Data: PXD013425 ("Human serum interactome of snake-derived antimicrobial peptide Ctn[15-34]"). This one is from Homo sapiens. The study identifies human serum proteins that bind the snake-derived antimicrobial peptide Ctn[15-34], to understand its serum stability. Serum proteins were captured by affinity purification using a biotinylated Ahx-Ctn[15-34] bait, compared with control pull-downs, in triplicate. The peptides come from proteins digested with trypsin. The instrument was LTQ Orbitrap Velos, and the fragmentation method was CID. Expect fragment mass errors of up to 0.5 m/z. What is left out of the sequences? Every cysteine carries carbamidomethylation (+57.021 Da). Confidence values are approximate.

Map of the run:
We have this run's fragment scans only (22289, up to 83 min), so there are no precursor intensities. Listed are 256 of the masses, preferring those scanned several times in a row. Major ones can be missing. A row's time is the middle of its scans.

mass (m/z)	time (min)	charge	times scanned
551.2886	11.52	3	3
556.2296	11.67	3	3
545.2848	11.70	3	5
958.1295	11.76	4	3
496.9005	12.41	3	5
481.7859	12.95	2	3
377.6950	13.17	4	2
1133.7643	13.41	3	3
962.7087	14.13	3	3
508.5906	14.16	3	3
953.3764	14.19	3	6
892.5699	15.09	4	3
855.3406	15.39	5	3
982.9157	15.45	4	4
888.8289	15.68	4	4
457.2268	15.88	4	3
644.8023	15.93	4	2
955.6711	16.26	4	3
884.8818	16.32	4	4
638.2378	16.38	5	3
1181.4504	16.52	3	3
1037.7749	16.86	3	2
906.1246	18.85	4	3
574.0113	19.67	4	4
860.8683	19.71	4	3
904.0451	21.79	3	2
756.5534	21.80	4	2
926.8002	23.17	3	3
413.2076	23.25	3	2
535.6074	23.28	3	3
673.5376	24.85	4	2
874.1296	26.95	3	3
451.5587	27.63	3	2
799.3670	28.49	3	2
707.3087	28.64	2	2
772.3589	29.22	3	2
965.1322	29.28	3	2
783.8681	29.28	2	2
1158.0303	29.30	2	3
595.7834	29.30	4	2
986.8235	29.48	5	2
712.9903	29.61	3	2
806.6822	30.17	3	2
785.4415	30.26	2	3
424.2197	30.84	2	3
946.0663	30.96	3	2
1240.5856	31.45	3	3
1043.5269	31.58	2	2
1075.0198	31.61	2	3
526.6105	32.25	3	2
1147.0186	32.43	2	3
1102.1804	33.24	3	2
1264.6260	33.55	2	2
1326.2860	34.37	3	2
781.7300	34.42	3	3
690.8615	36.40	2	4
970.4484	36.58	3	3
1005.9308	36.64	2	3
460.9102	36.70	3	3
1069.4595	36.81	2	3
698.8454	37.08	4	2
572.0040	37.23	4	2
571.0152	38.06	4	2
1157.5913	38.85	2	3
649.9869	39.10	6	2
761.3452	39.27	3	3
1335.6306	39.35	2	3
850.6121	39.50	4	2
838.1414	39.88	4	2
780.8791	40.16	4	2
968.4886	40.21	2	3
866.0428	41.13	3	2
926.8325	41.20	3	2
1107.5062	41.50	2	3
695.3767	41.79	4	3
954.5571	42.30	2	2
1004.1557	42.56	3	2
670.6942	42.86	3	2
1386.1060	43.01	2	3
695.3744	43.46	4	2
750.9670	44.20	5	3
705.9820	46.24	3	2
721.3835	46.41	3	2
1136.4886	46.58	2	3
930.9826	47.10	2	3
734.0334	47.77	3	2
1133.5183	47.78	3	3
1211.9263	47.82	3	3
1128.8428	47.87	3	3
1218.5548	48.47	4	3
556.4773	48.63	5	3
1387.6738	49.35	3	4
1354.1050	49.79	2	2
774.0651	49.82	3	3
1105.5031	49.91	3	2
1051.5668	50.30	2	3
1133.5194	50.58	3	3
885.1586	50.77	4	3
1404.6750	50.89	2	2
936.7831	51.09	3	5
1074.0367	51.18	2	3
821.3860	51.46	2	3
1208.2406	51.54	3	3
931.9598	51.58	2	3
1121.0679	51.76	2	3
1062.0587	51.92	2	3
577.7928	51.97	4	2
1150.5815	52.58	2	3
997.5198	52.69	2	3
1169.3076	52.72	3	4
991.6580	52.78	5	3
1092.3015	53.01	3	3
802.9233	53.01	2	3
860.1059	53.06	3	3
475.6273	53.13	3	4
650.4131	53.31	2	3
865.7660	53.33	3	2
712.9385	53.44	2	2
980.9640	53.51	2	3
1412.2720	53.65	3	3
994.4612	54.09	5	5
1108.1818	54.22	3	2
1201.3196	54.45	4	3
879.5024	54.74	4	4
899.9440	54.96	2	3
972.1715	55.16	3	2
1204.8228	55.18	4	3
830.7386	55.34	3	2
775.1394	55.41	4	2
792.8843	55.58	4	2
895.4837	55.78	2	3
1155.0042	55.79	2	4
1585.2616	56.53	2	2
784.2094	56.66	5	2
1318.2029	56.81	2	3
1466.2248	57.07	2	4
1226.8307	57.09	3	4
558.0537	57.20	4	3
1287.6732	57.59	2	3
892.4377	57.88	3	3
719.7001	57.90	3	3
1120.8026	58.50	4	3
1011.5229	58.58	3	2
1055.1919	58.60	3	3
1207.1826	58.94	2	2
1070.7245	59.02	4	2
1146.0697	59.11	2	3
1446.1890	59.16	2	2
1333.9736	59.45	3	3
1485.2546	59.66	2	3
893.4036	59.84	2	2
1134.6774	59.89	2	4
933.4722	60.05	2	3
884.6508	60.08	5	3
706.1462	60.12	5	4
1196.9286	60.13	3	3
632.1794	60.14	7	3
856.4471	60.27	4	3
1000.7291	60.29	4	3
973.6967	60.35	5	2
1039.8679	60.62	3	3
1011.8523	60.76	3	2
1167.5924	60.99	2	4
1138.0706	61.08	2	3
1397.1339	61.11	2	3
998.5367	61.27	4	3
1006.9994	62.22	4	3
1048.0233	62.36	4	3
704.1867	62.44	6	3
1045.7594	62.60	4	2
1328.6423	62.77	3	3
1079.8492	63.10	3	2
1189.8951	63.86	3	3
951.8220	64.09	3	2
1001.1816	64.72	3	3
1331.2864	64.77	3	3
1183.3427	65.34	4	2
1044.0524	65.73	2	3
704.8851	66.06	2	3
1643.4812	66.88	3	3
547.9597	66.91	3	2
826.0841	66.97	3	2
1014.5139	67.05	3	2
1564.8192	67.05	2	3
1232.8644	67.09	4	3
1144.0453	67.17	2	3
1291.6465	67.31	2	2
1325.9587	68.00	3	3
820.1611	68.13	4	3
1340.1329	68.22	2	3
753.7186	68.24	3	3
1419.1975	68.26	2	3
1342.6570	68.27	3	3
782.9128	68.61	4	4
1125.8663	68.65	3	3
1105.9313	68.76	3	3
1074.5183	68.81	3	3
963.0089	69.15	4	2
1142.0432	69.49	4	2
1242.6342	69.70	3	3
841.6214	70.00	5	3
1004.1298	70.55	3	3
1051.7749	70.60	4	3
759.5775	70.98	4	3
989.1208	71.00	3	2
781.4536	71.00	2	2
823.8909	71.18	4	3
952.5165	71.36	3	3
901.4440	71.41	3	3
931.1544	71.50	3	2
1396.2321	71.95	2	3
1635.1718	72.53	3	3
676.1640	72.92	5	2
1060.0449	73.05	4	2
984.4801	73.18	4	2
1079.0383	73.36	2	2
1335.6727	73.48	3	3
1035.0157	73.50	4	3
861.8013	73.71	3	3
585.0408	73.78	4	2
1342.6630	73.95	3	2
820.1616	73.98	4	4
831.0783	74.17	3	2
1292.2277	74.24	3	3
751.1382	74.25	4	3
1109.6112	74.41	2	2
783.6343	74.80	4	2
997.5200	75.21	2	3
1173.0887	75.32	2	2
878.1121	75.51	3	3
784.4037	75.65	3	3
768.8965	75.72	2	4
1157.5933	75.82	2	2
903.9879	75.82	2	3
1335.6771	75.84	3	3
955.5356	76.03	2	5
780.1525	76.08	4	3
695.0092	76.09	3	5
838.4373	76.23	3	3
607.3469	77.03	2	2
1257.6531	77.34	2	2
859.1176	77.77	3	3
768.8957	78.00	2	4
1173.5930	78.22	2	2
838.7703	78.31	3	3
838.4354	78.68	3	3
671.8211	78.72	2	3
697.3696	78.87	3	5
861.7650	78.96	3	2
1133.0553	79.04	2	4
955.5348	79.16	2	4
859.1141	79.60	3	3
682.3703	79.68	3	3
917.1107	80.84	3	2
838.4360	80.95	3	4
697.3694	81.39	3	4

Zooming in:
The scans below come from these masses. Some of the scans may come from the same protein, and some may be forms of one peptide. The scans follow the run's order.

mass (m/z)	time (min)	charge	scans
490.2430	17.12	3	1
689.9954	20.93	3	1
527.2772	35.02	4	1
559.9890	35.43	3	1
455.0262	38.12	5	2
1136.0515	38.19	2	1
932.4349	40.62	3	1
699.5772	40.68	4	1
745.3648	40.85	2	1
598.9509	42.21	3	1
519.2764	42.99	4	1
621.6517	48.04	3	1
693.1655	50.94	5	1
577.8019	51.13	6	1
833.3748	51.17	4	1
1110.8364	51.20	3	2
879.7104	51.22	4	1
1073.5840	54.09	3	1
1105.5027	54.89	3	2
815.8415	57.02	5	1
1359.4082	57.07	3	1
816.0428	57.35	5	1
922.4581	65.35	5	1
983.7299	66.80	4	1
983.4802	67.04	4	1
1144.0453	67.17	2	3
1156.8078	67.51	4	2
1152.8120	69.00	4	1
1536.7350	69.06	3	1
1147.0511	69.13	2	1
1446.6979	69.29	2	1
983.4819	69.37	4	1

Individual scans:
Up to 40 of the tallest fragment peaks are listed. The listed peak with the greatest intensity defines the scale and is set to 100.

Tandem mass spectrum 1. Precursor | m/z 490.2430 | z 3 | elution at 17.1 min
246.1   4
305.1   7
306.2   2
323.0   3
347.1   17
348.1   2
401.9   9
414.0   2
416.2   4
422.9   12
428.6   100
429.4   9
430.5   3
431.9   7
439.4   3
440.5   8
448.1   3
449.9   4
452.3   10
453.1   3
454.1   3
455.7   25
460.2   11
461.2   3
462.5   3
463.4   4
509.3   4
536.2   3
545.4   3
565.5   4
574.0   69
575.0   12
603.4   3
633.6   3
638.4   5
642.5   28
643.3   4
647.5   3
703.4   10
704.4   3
Marked peaks: 246.1 y2, 347.1 y3, 460.2 y4, 703.4 y6, 416.2 y7(2+), 545.4 y9(2+), 574.0 y10(2+), 642.5 y11(2+), 428.6 y11(3+), 452.3 y12(3+), 323.0 b3, 509.3 b5, 305.1 b3-H2O, 461.2 y4 M+1, 704.4 y6 M+1
Best hit: NAHGEEKENLTAR, high, 99%

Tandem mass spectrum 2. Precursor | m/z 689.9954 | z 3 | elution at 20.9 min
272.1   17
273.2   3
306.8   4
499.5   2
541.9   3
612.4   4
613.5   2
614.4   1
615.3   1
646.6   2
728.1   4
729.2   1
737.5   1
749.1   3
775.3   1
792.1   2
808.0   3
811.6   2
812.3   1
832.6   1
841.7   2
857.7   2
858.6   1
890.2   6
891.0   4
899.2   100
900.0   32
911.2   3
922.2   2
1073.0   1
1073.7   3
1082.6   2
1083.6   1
Marked peaks: 272.1 y2, 541.9 b9(2+), 728.1 b12(2+), 792.1 b13(2+), 899.2 b15(2+)
Best hit: SHLKRDTEDQEDQVDPR, high, 99%

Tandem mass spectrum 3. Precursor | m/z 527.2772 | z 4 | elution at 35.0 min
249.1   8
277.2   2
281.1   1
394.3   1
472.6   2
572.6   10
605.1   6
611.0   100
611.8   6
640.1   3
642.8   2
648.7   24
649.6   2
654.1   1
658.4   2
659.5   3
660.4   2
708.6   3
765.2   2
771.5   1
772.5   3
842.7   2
Marked peaks: 640.1 y11(2+), 708.6 y12(2+), 765.2 y13(2+), 572.6 y14(3+), 611.0 y15(3+), 648.7 y16(3+), 277.2 b2, 249.1 a2
Best hit: YLDWIHGHIRDKEAPQK, high, 99%

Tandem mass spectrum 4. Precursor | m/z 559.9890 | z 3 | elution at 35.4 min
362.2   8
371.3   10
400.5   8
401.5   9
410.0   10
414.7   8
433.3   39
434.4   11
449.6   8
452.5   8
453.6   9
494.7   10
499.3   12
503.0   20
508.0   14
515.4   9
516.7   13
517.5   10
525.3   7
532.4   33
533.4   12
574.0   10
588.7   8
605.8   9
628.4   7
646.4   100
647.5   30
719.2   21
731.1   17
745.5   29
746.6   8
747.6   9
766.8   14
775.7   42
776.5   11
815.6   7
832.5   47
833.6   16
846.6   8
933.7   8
Marked peaks: 362.2 y4, 433.3 y5, 532.4 y6, 646.4 y7, 745.5 y8, 832.5 y9, 719.2 y14(2+), 775.7 y15(2+), 371.3 b3, 499.3 b4, 747.6 b6, 846.6 b7, 933.7 b8, 574.0 b10(2+), 815.6 y9-NH3, 508.0 b9-H2O(2+) or y11-H2O(2+), 434.4 y5 M+1, 533.4 y6 M+1, 647.5 y7 M+1, 746.6 y8 M+1, 833.6 y9 M+1
Best hit: KLEKFTVSVNVAAGSK, high, 99%

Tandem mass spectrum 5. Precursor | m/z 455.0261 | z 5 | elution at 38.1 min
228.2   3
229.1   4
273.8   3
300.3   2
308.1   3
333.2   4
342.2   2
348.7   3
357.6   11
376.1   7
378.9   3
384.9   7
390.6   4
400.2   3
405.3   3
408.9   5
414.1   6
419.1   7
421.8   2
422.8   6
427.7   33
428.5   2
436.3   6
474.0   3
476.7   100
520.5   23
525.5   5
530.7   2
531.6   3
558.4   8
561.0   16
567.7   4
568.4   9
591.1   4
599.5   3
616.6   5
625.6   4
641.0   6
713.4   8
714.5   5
Marked peaks: 525.5 y9(2+), 561.0 y10(2+), 427.7 y11(3+), 476.7 y12(3+), 520.5 y13(3+), 558.4 y14(3+), 599.5 b5, 713.4 b6, 357.6 b6(2+)
Best hit: IRITDNMFCAGYKPDEGKR, fairly high, 90%

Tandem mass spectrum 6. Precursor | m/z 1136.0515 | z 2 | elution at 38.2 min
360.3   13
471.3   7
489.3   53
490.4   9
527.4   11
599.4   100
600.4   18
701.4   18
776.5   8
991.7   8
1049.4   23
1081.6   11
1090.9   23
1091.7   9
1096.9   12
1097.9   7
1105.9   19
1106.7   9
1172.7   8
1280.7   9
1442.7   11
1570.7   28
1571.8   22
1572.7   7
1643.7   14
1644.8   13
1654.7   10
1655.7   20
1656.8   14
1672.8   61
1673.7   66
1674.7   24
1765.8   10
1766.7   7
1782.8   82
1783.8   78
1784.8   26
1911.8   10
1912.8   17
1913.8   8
Marked peaks: 360.3 y3, 489.3 y4, 701.4 y6, 1280.7 y11, 1672.8 y14, 599.4 b5, 991.7 b8, 1442.7 b12, 1570.7 b13, 1782.8 b15, 1911.8 b16, 471.3 y4-H2O, 1654.7 y14-H2O, 1655.7 y14-NH3, 1765.8 b15-NH3, 1049.4 y9 or b18(2+), 490.4 y4 M+1, 600.4 b5 M+1, 1571.8 b13 M+1, 1656.8 y14-NH3 M+1, 1673.7 y14 M+1, 1766.7 b15-NH3 M+1, 1783.8 b15 M+1
Best hit: IRITDNMFCAGYKPDEGKR, fairly high, 90%

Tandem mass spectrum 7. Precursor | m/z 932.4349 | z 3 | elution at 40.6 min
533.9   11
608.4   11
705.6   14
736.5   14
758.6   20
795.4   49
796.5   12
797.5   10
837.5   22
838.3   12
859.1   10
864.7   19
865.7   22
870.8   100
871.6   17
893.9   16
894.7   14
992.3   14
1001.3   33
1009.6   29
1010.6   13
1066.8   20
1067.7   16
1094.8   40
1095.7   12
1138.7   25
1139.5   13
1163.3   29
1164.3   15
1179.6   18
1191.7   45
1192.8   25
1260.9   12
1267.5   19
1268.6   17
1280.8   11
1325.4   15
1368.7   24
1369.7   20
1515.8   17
Marked peaks: 795.4 y6, 1009.6 y8, 1138.7 y9, 1267.5 y10, 1368.7 y11, 1515.8 y12, 758.6 y12(2+), 865.7 y14(2+), 1094.8 y19(2+), 1163.3 y20(2+), 1191.7 y21(2+), 870.8 y23(3+), 608.4 b6, 736.5 b8, 837.5 b9, 1179.6 b12, 1280.8 b13, 893.9 b17(2+), 1001.3 b19(2+), 1260.9 b23(2+), 1325.4 b24(2+), 992.3 b19-H2O(2+), 533.9 b11(2+) or y13-H2O(3+), 1066.8 b20(2+) or b11, 796.5 y6 M+1, 1010.6 y8 M+1, 1139.5 y9 M+1, 1268.6 y10 M+1, 1369.7 y11 M+1
Best hit: ADVKGHGATNDLTFTEEVDMKEMEK, high, 99%

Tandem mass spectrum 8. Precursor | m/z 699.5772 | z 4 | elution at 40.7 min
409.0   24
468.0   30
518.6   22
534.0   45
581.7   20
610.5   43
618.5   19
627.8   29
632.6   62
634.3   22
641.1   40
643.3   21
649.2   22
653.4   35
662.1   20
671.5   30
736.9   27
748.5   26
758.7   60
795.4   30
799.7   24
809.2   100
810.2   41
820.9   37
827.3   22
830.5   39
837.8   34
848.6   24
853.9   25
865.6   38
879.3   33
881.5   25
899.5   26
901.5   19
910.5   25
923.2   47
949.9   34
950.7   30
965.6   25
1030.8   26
Same neutral mass as scan 7, at another charge and at about the same time. Shared peaks include that scan's y6, y12(2+) and y14(2+).
Marked peaks: 795.4 y6, 910.5 y7, 634.3 y10(2+), 758.7 y12(2+), 809.2 y13(2+), 865.6 y14(2+), 923.2 y15(2+), 1030.8 y17(2+), 534.0 b11(2+), 641.1 b13(2+)
Best hit: ADVKGHGATNDLTFTEEVDMKEMEK, fairly high, 90%

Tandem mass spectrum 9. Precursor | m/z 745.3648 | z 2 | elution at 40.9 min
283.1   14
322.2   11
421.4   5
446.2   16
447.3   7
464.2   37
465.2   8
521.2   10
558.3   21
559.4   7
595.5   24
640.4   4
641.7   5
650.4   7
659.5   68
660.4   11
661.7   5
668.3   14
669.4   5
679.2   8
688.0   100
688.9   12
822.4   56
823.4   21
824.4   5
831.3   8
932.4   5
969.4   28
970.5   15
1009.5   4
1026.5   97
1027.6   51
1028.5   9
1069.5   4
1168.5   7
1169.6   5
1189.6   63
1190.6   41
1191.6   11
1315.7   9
Marked peaks: 322.2 y2, 421.4 y3, 558.3 y4, 822.4 y6, 969.4 y7, 1026.5 y8, 1189.6 y9, 595.5 y9(2+), 688.0 y11(2+), 464.2 b4, 521.2 b5, 668.3 b6, 831.3 b7, 932.4 b8, 1069.5 b9, 1168.5 b10, 1315.7 b11, 1009.5 y8-NH3, 283.1 b3-H2O, 446.2 b4-H2O, 640.4 a6, 659.5 y5 or y10(2+), 465.2 b4 M+1, 559.4 y4 M+1, 669.4 b6 M+1, 823.4 y6 M+1, 970.5 y7 M+1, 1027.6 y8 M+1, 1169.6 b10 M+1, 1190.6 y9 M+1
Best hit: DGKYGFYTHVFR, high, 99%

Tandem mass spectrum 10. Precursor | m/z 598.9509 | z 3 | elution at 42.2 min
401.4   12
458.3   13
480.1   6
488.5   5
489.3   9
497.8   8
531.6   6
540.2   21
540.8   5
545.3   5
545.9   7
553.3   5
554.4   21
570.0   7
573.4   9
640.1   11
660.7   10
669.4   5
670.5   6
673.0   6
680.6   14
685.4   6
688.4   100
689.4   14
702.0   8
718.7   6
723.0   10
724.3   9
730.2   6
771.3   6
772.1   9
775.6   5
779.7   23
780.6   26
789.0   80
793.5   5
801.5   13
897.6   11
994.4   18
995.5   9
Marked peaks: 401.4 y3, 458.3 y4, 573.4 y5, 688.4 y6, 801.5 y7, 724.3 y13(2+), 789.0 y14(2+), 994.4 b9, 497.8 b9(2+), 554.4 b10(2+), 669.4 b12(2+), 897.6 y8-H2O, 545.3 b10-H2O(2+), 689.4 y6 M+1, 995.5 b9 M+1
Best hit: SMEDKGMTNIN(deam)DGLLR, high, 98%

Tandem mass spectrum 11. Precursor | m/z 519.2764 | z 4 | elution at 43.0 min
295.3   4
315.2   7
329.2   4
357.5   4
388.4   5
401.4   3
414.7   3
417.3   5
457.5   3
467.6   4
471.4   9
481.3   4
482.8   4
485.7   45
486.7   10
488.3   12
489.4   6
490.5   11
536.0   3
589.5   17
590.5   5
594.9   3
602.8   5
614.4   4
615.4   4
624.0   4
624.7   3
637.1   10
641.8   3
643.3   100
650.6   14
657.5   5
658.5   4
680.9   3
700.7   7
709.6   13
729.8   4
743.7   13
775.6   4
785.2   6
Marked peaks: 417.3 y4, 488.3 y5, 589.5 y6, 775.6 y7, 624.0 y11(2+), 709.6 y13(2+), 657.5 b6, 650.6 b12(2+), 743.7 b13(2+), 643.3 b18(3+), 471.4 b5 or b9(2+), 590.5 y6 M+1
Best hit: GRVTGWGNLKETWTANVGK, high, 99%

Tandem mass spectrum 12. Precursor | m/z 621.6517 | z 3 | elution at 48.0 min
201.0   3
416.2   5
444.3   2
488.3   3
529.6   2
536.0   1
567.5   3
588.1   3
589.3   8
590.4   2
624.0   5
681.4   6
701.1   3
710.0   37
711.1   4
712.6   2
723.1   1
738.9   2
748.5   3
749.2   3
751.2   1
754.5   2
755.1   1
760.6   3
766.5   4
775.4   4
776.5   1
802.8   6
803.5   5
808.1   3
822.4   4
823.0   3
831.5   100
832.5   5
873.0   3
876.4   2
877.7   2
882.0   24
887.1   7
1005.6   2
Marked peaks: 488.3 y5, 589.3 y6, 775.4 y7, 876.4 y8, 567.5 y10(2+), 624.0 y11(2+), 681.4 y12(2+), 710.0 y13(2+), 802.8 y14(2+), 831.5 y15(2+), 882.0 y16(2+), 201.0 b2, 822.4 y15-H2O(2+), 873.0 y16-H2O(2+), 590.4 y6 M+1, 776.5 y7 M+1
Best hit: VTGWGN(deam)LKETWTANVGK via the M+1 peak, fairly high, 90%

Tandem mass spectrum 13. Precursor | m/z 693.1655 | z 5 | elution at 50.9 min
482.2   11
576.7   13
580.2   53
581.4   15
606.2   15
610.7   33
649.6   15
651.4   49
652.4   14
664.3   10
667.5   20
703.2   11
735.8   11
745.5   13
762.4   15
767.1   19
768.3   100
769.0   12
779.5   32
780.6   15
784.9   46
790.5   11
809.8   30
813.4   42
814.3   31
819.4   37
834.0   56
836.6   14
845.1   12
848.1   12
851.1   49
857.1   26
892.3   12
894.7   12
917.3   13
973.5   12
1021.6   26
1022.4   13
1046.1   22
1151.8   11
Marked peaks: 580.2 y5, 651.4 y6, 779.5 y7, 892.3 y8, 917.3 y17(2+), 649.6 y18(3+), 1151.8 y21(2+), 768.3 y21(3+), 1046.1 y28(3+), 745.5 b7, 1021.6 b9, 819.4 b22(3+), 857.1 b23(3+), 894.7 b24(3+), 762.4 y7-NH3 or y21-H2O(3+), 973.5 y18(2+) or y26(3+), 652.4 y6 M+1, 780.6 y7 M+1, 1022.4 b9 M+1
Best hit: KPVAFSDYIHPVCLPDRETAASLLQAGYKGR via the M+2 peak, high, 99%

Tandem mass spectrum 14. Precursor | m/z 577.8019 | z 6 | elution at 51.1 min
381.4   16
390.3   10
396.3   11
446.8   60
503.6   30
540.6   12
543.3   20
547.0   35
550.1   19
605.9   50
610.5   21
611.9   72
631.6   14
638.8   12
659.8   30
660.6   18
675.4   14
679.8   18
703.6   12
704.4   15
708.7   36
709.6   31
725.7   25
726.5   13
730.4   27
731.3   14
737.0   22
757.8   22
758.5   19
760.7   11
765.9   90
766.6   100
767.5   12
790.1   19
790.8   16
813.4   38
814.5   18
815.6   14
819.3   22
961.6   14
Marked peaks: 390.3 y7(2+), 446.8 y8(2+), 503.6 y9(2+), 547.0 y10(2+), 611.9 y17(3+), 396.3 b4, 543.3 b5, 757.8 b13(2+), 766.6 b20(3+), 819.3 b22(3+)
Best hit: KPVAFSDYIHPVCLPDRETAASLLQAGYKGR via the M+2 peak, low, 60%; KPVAFSDYIHPVCLPDRETAASLLQ(deam)AGYKGR via the M+1 peak, very low, 10%

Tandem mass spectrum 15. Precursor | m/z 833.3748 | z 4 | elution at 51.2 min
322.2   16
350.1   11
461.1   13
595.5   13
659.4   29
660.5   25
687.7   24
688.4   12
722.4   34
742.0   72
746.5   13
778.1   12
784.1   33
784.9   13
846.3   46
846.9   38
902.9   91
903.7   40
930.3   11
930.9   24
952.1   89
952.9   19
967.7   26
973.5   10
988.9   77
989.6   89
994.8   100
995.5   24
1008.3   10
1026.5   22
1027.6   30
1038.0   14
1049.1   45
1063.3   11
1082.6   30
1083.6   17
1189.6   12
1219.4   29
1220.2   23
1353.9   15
Relative to scan 9, this peptide measures about 1840.76 Da heavier. The peaks in common include that scan's y2, y8, y9 and y9(2+).
Marked peaks: 322.2 y2, 659.4 y5, 1026.5 y8, 1189.6 y9, 595.5 y9(2+), 989.6 y16(2+), 1082.6 y18(2+), 722.4 y18(3+), 784.1 y19(3+), 1219.4 y20(2+), 846.3 y21(3+), 1353.9 y23(2+), 902.9 y23(3+), 994.8 y25(3+), 1049.1 y26(3+), 350.1 b2, 461.1 b3-NH3, 952.1 y24(3+) or y15-H2O(2+)
Best hit: WYQM(ox)GIVSWGEGCDRDGKYGFYTHVFR, high, 99%

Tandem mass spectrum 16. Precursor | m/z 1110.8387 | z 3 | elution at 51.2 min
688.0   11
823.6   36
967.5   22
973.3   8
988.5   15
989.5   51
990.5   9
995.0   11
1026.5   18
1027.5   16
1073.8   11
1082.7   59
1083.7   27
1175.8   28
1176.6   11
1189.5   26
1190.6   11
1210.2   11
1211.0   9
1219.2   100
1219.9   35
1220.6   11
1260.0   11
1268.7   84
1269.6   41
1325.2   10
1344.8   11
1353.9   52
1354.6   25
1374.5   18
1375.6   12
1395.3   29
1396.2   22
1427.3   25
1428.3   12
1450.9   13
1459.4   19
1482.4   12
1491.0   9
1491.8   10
The same neutral mass as scan 15, in a different charge state and at about the same time. The peaks in common include scan 15's y8, y9, y16(2+), y18(2+), y20(2+) and y23(2+).
Marked peaks: 1026.5 y8, 1189.5 y9, 1374.5 y11, 688.0 y11(2+), 823.6 y13(2+), 989.5 y16(2+), 1082.7 y18(2+), 1175.8 y19(2+), 1219.2 y20(2+), 1268.7 y21(2+), 1325.2 y22(2+), 1353.9 y23(2+), 1427.3 y24(2+), 1491.0 y25(2+), 1210.2 y20-H2O(2+), 1344.8 y23-H2O(2+), 1190.6 y9 M+1, 1375.6 y11 M+1
Best hit: WYQM(ox)GIVSWGEGCDRDGKYGFYTHVFR, fairly high, 90%

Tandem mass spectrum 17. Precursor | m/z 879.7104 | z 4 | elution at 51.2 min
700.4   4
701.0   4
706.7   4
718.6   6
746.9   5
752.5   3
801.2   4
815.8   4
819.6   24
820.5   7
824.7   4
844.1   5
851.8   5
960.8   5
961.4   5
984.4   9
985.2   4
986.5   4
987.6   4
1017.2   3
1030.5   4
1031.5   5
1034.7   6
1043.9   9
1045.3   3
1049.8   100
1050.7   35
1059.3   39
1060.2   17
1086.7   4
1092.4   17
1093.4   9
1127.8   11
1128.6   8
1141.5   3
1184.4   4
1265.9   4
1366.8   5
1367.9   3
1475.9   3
Marked peaks: no ion series assigned
Best hit: not identified

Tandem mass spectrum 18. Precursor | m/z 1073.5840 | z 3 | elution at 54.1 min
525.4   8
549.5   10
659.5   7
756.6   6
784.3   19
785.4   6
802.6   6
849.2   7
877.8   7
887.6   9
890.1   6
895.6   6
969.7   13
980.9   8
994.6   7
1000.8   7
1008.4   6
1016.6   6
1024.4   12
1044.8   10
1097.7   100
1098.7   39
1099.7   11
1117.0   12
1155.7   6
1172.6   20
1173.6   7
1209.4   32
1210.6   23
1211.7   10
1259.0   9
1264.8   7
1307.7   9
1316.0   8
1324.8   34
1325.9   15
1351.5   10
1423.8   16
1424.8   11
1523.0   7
Marked peaks: 659.5 y5, 887.6 y7, 1000.8 y8, 1097.7 y9, 549.5 y9(2+), 1324.8 y11, 1423.8 y12, 1523.0 y13, 1024.4 y18(2+), 1117.0 y20(2+), 1209.4 y22(2+), 1259.0 y23(2+), 1316.0 y24(2+), 877.8 y24(3+), 1351.5 y25(2+), 802.6 b7, 1172.6 b11, 849.2 b16(2+), 1155.7 b11-NH3, 1016.6 a10, 1098.7 y9 M+1, 1173.6 b11 M+1, 1325.9 y11 M+1, 1424.8 y12 M+1
Best hit: ETWTANVGKGQPSVLQVVNLPIVERPVCK, high, 99%

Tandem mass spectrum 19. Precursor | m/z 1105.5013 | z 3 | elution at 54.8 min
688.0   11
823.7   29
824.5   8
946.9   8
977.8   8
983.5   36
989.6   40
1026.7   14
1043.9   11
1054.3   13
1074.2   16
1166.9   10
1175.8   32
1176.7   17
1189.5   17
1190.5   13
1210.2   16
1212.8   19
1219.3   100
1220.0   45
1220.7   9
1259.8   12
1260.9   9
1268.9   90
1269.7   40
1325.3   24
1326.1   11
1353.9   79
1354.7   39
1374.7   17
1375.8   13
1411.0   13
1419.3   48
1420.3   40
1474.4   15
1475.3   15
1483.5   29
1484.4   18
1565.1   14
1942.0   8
Relative to scan 15, this peptide measures about 15.99 Da lighter. Shared peaks include that scan's y8, y9, y16(2+), y20(2+) and y23(2+).
Marked peaks: 1026.7 y8, 1189.5 y9, 1374.7 y11, 688.0 y11(2+), 823.7 y13(2+), 989.6 y16(2+), 1054.3 y17(2+), 1175.8 y19(2+), 1219.3 y20(2+), 1268.9 y21(2+), 1325.3 y22(2+), 1353.9 y23(2+), 1419.3 y24(2+), 1483.5 y25(2+), 1565.1 y26(2+), 1210.2 y20-H2O(2+), 1259.8 y21-H2O(2+), 1375.8 y11 M+1
Best hit: WYQMGIVSWGEGCDRDGKYGFYTHVFR, high, 99%

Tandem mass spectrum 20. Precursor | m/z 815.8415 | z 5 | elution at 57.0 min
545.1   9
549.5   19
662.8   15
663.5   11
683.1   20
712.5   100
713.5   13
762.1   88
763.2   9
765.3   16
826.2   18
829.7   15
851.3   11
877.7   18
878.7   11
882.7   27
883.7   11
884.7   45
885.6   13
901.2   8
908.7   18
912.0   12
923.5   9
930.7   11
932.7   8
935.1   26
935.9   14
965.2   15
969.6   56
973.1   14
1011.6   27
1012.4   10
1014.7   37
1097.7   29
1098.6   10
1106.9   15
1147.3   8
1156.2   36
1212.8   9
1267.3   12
Marked peaks: 1097.7 y9, 549.5 y9(2+), 712.5 y12(2+), 762.1 y13(2+), 826.2 y14(2+), 882.7 y15(2+), 877.7 y24(3+), 935.1 y26(3+), 1014.7 b19(2+), 1106.9 b21(2+), 1156.2 b22(2+), 884.7 b25(3+), 1098.6 y9 M+1
Best hit: VTGWGN(deam)LKETWTANVGKGQPSVLQVVNLPIVERPVCK, very low, 20%; VTGWGNLKETWTAN(deam)VGKGQPSVLQVVNLPIVERPVCK, very low, 15%; VTGWGNLKETWTANVGKGQPSVLQ(deam)VVNLPIVERPVCK, very low, 15%; VTGWGNLKETWTANVGKGQPSVLQVVNLPIVERPVCK via the M+1 peak, very low, 15%

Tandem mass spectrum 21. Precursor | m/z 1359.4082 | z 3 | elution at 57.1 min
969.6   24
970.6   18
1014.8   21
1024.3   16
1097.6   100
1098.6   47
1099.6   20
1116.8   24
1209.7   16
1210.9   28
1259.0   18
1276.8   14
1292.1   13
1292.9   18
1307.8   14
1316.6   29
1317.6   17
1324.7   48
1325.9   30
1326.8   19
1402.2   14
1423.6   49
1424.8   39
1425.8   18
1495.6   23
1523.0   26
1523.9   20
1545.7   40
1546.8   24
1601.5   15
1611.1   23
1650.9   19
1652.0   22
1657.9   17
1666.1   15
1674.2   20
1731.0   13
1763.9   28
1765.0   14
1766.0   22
Marked peaks: 1097.6 y9, 1424.8 y12, 1523.9 y13, 1652.0 y14, 1765.0 y15, 1209.7 y22(2+), 1316.6 y24(2+), 1402.2 y26(2+), 1495.6 y27(2+), 1545.7 y28(2+), 1731.0 y31(2+), 1657.9 b15, 1014.8 b19(2+), 1276.8 b24(2+), 1601.5 y29-H2O(2+), 1098.6 y9 M+1, 1425.8 y12 M+1
Best hit: VTGWGNLKETWTANVGKGQPSVLQVVN(deam)LPIVERPVCK via the M+1 peak, very low, 35%; VTGWGNLKETWTANVGKGQPSVLQVVNLPIVERPVCK via the M+2 peak, very low, 20%; VTGWGNLKETWTAN(deam)VGKGQPSVLQVVNLPIVERPVCK via the M+1 peak, very low, 15%; VTGWGNLKETWTANVGKGQ(deam)PSVLQVVNLPIVERPVCK via the M+1 peak, very low, 5%

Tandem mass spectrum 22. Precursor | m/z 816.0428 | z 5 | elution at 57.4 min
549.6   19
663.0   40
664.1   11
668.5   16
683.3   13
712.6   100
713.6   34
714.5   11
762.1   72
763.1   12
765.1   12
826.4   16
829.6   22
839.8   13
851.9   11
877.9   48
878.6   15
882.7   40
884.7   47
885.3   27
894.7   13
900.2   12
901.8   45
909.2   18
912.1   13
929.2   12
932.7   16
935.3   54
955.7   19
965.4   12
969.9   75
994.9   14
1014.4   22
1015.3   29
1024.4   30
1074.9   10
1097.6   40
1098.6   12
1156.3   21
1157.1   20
Marked peaks: 1097.6 y9, 549.6 y9(2+), 932.7 y16(2+), 877.9 y24(3+), 901.8 y25(3+), 935.3 y26(3+), 829.6 b15(2+), 1014.4 b19(2+), 1156.3 b22(2+), 884.7 b25(3+), 1098.6 y9 M+1
Best hit: VTGWGNLKETWTANVGKGQPSVLQVVN(deam)LPIVERPVCK via the M+1 peak, medium, 70%; VTGWGNLKETWTAN(deam)VGKGQPSVLQVVNLPIVERPVCK via the M+1 peak, very low, 10%

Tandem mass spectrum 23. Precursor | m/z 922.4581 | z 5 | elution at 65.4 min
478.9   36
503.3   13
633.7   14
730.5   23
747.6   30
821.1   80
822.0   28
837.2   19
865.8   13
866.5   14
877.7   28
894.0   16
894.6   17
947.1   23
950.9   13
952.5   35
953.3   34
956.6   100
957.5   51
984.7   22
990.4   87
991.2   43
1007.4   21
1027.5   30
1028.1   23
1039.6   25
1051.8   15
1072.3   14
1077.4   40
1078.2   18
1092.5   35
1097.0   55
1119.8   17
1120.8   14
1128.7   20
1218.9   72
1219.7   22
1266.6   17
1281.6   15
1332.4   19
Marked peaks: 503.3 y4, 956.6 y8, 478.9 y8(2+), 1128.7 y10, 837.2 y22(3+), 990.4 y26(3+), 1077.4 y28(3+), 1266.6 b10, 747.6 b12(2+), 821.1 b13(2+), 877.7 b14(2+), 730.5 y6 or b6, 1039.6 y9-H2O or y27(3+), 957.5 y8 M+1
Best hit: ILEDMQEEDYLNFILFSGDVSTWKEHLVQATPENLQEAR, fairly high, 90%

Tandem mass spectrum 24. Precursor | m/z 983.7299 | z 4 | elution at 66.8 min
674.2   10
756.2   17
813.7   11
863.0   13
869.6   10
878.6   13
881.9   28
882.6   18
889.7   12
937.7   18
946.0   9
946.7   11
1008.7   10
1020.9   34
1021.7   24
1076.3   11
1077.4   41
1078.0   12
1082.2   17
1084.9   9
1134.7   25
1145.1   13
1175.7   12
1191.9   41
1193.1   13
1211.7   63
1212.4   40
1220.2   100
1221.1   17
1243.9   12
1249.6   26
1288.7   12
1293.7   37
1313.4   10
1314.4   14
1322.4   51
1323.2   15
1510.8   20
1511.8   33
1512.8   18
Marked peaks: 1020.9 y17(2+), 1077.4 y18(2+), 1134.7 y19(2+), 1191.9 y20(2+), 1220.2 y21(2+), 1293.7 y22(2+), 863.0 y22(3+), 1322.4 y23(2+), 881.9 y23(3+), 1082.2 y28(3+), 1211.7 y32(3+), 1249.6 y33(3+), 1175.7 b11, 1288.7 b12, 889.7 b17(2+), 946.0 b18(2+), 1084.9 b20(2+)
Best hit: NAIGGKFPLYNLGFGNNLNYN(deam)FLENMALENHGFAR via the M+1 peak, very low, 30%

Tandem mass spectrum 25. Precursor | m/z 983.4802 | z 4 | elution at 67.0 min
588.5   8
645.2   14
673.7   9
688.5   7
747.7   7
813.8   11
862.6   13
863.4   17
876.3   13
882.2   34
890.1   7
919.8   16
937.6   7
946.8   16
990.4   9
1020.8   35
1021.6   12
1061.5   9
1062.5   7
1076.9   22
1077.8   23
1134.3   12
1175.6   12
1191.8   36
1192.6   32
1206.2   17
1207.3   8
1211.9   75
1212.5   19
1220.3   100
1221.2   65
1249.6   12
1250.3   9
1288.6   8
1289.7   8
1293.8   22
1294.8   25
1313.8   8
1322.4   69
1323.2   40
Marked peaks: no ion series assigned
Best hit: unknown

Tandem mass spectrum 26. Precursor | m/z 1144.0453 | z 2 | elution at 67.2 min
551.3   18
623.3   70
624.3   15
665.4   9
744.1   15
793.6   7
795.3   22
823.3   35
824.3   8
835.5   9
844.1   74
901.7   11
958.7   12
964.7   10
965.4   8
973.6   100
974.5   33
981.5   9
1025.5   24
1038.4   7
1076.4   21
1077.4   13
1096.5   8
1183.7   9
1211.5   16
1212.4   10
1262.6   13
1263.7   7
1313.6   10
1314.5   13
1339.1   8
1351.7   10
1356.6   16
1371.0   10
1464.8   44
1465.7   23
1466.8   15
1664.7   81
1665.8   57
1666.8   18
Marked peaks: no ion series assigned
Best hit: unassigned

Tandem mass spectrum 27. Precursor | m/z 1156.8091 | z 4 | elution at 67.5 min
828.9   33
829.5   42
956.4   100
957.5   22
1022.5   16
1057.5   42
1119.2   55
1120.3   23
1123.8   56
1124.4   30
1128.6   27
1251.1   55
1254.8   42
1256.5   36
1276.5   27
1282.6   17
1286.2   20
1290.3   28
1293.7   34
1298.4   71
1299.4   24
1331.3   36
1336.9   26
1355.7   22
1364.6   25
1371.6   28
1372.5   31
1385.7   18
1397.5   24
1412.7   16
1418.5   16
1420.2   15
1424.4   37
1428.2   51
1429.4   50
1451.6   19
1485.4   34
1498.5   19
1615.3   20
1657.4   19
Compared with scan 23, this peptide measures about 15.95 Da heavier. Recurring here: that scan's y8 and y10. Shifted by that mass: scan 23's b10 to 1282.6.
Marked peaks: 956.4 y8, 1057.5 y9, 1128.6 y10, 1256.5 y11, 1355.7 y12, 1119.2 y19(2+), 1254.8 y22(2+), 1298.4 y23(2+), 1371.6 y24(2+), 1428.2 y25(2+), 1615.3 y28(2+), 1293.7 y33(3+), 1385.7 y35(3+), 1282.6 b10, 1123.8 b28(3+), 1451.6 y13-NH3, 957.5 y8 M+1
Best hit: ILEDM(ox)QEEDYLNFILFSGDVSTWKEHLVQATPENLQEAR, fairly high, 90%

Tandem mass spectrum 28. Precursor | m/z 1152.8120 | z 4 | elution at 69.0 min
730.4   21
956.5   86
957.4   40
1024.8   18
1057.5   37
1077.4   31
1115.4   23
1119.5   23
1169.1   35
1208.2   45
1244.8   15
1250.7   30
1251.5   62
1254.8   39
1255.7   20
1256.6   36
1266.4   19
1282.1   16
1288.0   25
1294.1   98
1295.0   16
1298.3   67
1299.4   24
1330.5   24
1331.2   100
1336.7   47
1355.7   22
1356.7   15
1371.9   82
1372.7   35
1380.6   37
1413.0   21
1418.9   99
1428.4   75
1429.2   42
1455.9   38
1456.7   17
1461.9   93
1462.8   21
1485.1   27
Same neutral mass as scan 23, in a different charge state, but 4 min later. Shared peaks include scan 23's b10, y8 and y28(3+).
Marked peaks: 956.5 y8, 1057.5 y9, 1256.6 y11, 1355.7 y12, 1119.5 y19(2+), 1169.1 y20(2+), 1254.8 y22(2+), 1298.3 y23(2+), 1371.9 y24(2+), 1428.4 y25(2+), 1485.1 y26(2+), 1077.4 y28(3+), 1336.7 y34(3+), 1266.4 b10, 730.4 y6 or b6, 1250.7 b32(3+) or y32(3+), 1294.1 y33(3+) or b33(3+), 957.4 y8 M+1, 1356.7 y12 M+1
Best hit: ILEDMQEEDYLNFILFSGDVSTWKEHLVQATPENLQEAR, high, 99%

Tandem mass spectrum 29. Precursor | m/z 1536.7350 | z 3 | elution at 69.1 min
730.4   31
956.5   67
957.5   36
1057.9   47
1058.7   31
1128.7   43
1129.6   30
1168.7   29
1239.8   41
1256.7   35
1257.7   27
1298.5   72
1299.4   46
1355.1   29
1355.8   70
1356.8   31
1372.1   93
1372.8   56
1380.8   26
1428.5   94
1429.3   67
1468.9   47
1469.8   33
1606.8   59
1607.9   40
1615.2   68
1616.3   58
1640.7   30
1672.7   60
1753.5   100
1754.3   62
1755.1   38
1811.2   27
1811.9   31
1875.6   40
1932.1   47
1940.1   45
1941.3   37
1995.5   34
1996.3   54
The same neutral mass as scan 28, in a different charge state and at about the same time. Recurring here: scan 28's y8, y9, y11, y12, y20(2+), y23(2+), y24(2+) and y25(2+).
Marked peaks: 956.5 y8, 1057.9 y9, 1128.7 y10, 1256.7 y11, 1355.8 y12, 1468.9 y13, 1168.7 y20(2+), 1298.5 y23(2+), 1372.1 y24(2+), 1428.5 y25(2+), 1615.2 y28(2+), 1753.5 y30(2+), 1811.2 y31(2+), 1640.7 b13, 730.4 y6 or b6, 1875.6 y32(2+) or b32(2+), 1940.1 y33(2+) or b33(2+), 957.5 y8 M+1, 1129.6 y10 M+1, 1257.7 y11 M+1, 1356.8 y12 M+1, 1469.8 y13 M+1
Best hit: ILEDMQEEDYLNFILFSGDVSTWKEHLVQATPENLQEAR, fairly high, 90%

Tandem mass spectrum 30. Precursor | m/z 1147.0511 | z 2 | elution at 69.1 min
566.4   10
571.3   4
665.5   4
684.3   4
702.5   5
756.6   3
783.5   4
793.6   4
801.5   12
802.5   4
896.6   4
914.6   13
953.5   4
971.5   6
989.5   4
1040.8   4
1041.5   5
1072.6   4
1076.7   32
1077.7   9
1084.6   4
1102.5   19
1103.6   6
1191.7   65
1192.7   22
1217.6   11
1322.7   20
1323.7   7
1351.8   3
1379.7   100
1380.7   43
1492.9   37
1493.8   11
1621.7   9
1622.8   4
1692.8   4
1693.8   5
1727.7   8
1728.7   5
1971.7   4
Marked peaks: 566.4 y4, 665.5 y5, 793.6 y6, 1076.7 y8, 1191.7 y9, 1322.7 y10, 1379.7 y11, 1492.9 y12, 1621.7 y13, 1692.8 y14, 801.5 b8, 914.6 b9, 971.5 b10, 1102.5 b11, 1217.6 b12, 1727.7 b16, 783.5 b8-H2O, 896.6 b9-H2O, 953.5 b10-H2O, 1084.6 b11-H2O, 802.5 b8 M+1, 1077.7 y8 M+1, 1103.6 b11 M+1, 1192.7 y9 M+1, 1323.7 y10 M+1, 1380.7 y11 M+1, 1493.8 y12 M+1, 1622.8 y13 M+1, 1693.8 y14 M+1, 1728.7 b16 M+1
Best hit: IVEGSDAEIGMS(fo)PWQVMLFR, fairly high, 90%

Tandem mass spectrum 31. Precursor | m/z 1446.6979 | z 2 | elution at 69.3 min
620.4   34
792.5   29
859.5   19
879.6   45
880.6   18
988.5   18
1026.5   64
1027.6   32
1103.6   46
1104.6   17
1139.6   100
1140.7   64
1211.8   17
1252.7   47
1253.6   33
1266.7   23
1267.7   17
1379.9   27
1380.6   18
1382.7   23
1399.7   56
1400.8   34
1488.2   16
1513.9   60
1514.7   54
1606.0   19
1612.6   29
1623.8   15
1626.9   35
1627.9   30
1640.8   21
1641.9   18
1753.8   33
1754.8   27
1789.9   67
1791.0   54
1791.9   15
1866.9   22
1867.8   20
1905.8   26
Marked peaks: 620.4 y5, 792.5 y7, 879.6 y8, 1026.5 y9, 1139.6 y10, 1252.7 y11, 1399.7 y12, 1513.9 y13, 1626.9 y14, 1789.9 y15, 1211.8 y20(2+), 859.5 b7, 988.5 b8, 1103.6 b9, 1266.7 b10, 1379.9 b11, 1640.8 b13, 1753.8 b14, 1866.9 b15, 1382.7 y12-NH3, 1623.8 b13-NH3, 880.6 y8 M+1, 1027.6 y9 M+1, 1104.6 b9 M+1, 1140.7 y10 M+1, 1253.6 y11 M+1, 1267.7 b10 M+1, 1400.8 y12 M+1, 1514.7 y13 M+1, 1627.9 y14 M+1, 1641.9 b13 M+1, 1754.8 b14 M+1, 1791.0 y15 M+1, 1867.8 b15 M+1
Best hit: ILEDMQEEDYLNFILFSGDVSTWK, fairly high, 90%

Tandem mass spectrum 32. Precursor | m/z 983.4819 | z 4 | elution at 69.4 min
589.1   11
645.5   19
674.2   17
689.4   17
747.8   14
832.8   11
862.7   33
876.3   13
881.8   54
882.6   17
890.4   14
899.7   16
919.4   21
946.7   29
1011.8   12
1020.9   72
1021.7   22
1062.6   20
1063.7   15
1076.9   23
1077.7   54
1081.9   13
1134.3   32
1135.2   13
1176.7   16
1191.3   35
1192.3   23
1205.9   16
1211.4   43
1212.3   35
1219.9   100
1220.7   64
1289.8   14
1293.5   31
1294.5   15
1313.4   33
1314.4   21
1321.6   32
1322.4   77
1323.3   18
Marked peaks: 1020.9 y17(2+), 1076.9 y18(2+), 1134.3 y19(2+), 1191.3 y20(2+), 1219.9 y21(2+), 1293.5 y22(2+), 862.7 y22(3+), 1321.6 y23(2+), 919.4 y24(3+), 1211.4 y32(3+), 689.4 b7, 899.7 b9, 1062.6 b10, 1176.7 b11, 589.1 b11(2+), 1289.8 b12, 645.5 b12(2+), 674.2 b13(2+), 890.4 b17(2+), 946.7 b18(2+), 881.8 y23(3+) or y15(2+), 1063.7 b10 M+1
Best hit: N(deam)AIGGKFPLYNLGFGNNLNYNFLENMALENHGFAR, medium, 70%

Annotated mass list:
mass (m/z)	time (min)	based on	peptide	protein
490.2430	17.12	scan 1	NAHGEEKENLTAR	ITIH3
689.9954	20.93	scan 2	SHLKRDTEDQEDQVDPR	PROC
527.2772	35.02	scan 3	YLDWIHGHIRDKEAPQK	PROC
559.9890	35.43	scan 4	KLEKFTVSVNVAAGSK	ITIH3
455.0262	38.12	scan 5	IRITDNMFCAGYKPDEGKR	F2
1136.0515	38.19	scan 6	IRITDNMFCAGYKPDEGKR	F2
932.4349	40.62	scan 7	ADVKGHGATNDLTFTEEVDMKEMEK	ITIH3
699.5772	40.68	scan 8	ADVKGHGATNDLTFTEEVDMKEMEK	ITIH3
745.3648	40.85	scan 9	DGKYGFYTHVFR	F2
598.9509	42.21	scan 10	SMEDKGMTNIN(deam)DGLLR	ITIH3
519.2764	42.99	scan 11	GRVTGWGNLKETWTANVGK	F2
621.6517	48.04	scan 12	VTGWGN(deam)LKETWTANVGK via the M+1 peak	F2
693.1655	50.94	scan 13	KPVAFSDYIHPVCLPDRETAASLLQAGYKGR via the M+2 peak	F2
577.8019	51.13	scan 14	KPVAFSDYIHPVCLPDRETAASLLQAGYKGR via the M+2 peak (uncertain)	F2, if the peptide is right
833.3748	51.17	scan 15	WYQM(ox)GIVSWGEGCDRDGKYGFYTHVFR	F2
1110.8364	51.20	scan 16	WYQM(ox)GIVSWGEGCDRDGKYGFYTHVFR	F2
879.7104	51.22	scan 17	unknown	-
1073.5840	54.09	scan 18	ETWTANVGKGQPSVLQVVNLPIVERPVCK	F2
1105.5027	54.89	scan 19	WYQMGIVSWGEGCDRDGKYGFYTHVFR	F2
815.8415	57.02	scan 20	VTGWGN(deam)LKETWTANVGKGQPSVLQVVNLPIVERPVCK (only a guess)	F2, if the peptide is right
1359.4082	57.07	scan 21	VTGWGNLKETWTANVGKGQPSVLQVVN(deam)LPIVERPVCK via the M+1 peak (only a guess)	F2, if the peptide is right
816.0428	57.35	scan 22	VTGWGNLKETWTANVGKGQPSVLQVVN(deam)LPIVERPVCK via the M+1 peak (uncertain)	F2, if the peptide is right
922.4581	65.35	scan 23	ILEDMQEEDYLNFILFSGDVSTWKEHLVQATPENLQEAR	ITIH3
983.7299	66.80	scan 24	NAIGGKFPLYNLGFGNNLNYN(deam)FLENMALENHGFAR via the M+1 peak (only a guess)	ITIH3, if the peptide is right
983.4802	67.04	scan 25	unknown	-
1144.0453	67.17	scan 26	unknown	-
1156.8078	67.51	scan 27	ILEDM(ox)QEEDYLNFILFSGDVSTWKEHLVQATPENLQEAR	ITIH3
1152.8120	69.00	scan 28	ILEDMQEEDYLNFILFSGDVSTWKEHLVQATPENLQEAR	ITIH3
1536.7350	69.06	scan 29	ILEDMQEEDYLNFILFSGDVSTWKEHLVQATPENLQEAR	ITIH3
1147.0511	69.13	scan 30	IVEGSDAEIGMS(fo)PWQVMLFR	F2
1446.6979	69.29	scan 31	ILEDMQEEDYLNFILFSGDVSTWK	ITIH3
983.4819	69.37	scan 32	N(deam)AIGGKFPLYNLGFGNNLNYNFLENMALENHGFAR (uncertain)	ITIH3, if the peptide is right

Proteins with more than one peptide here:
- Scans 1, 4, 7, 8, 10, 23, 27, 28, 29 and 31: 6 peptides of Inter-alpha-trypsin inhibitor heavy chain H3 (ITIH3, Q06033). These scans cover residues 134-149, 310-348, 353-368, 517-541 and 572-584 of its 890 residues. Scans 24 and 32 may belong here too.
- Scans 2 and 3: 2 peptides of Vitamin K-dependent protein C (PROC, P04070). These scans cover residues 195-211 and 441-457 of its 461 residues.
- Scans 5, 6, 9, 11, 12, 13, 15, 16, 18, 19 and 30: 8 peptides of Prothrombin (F2, P00734). These scans cover residues 364-383, 470-537, 542-560 and 582-608 of its 622 residues. Scans 14, 20, 21 and 22 may belong here too.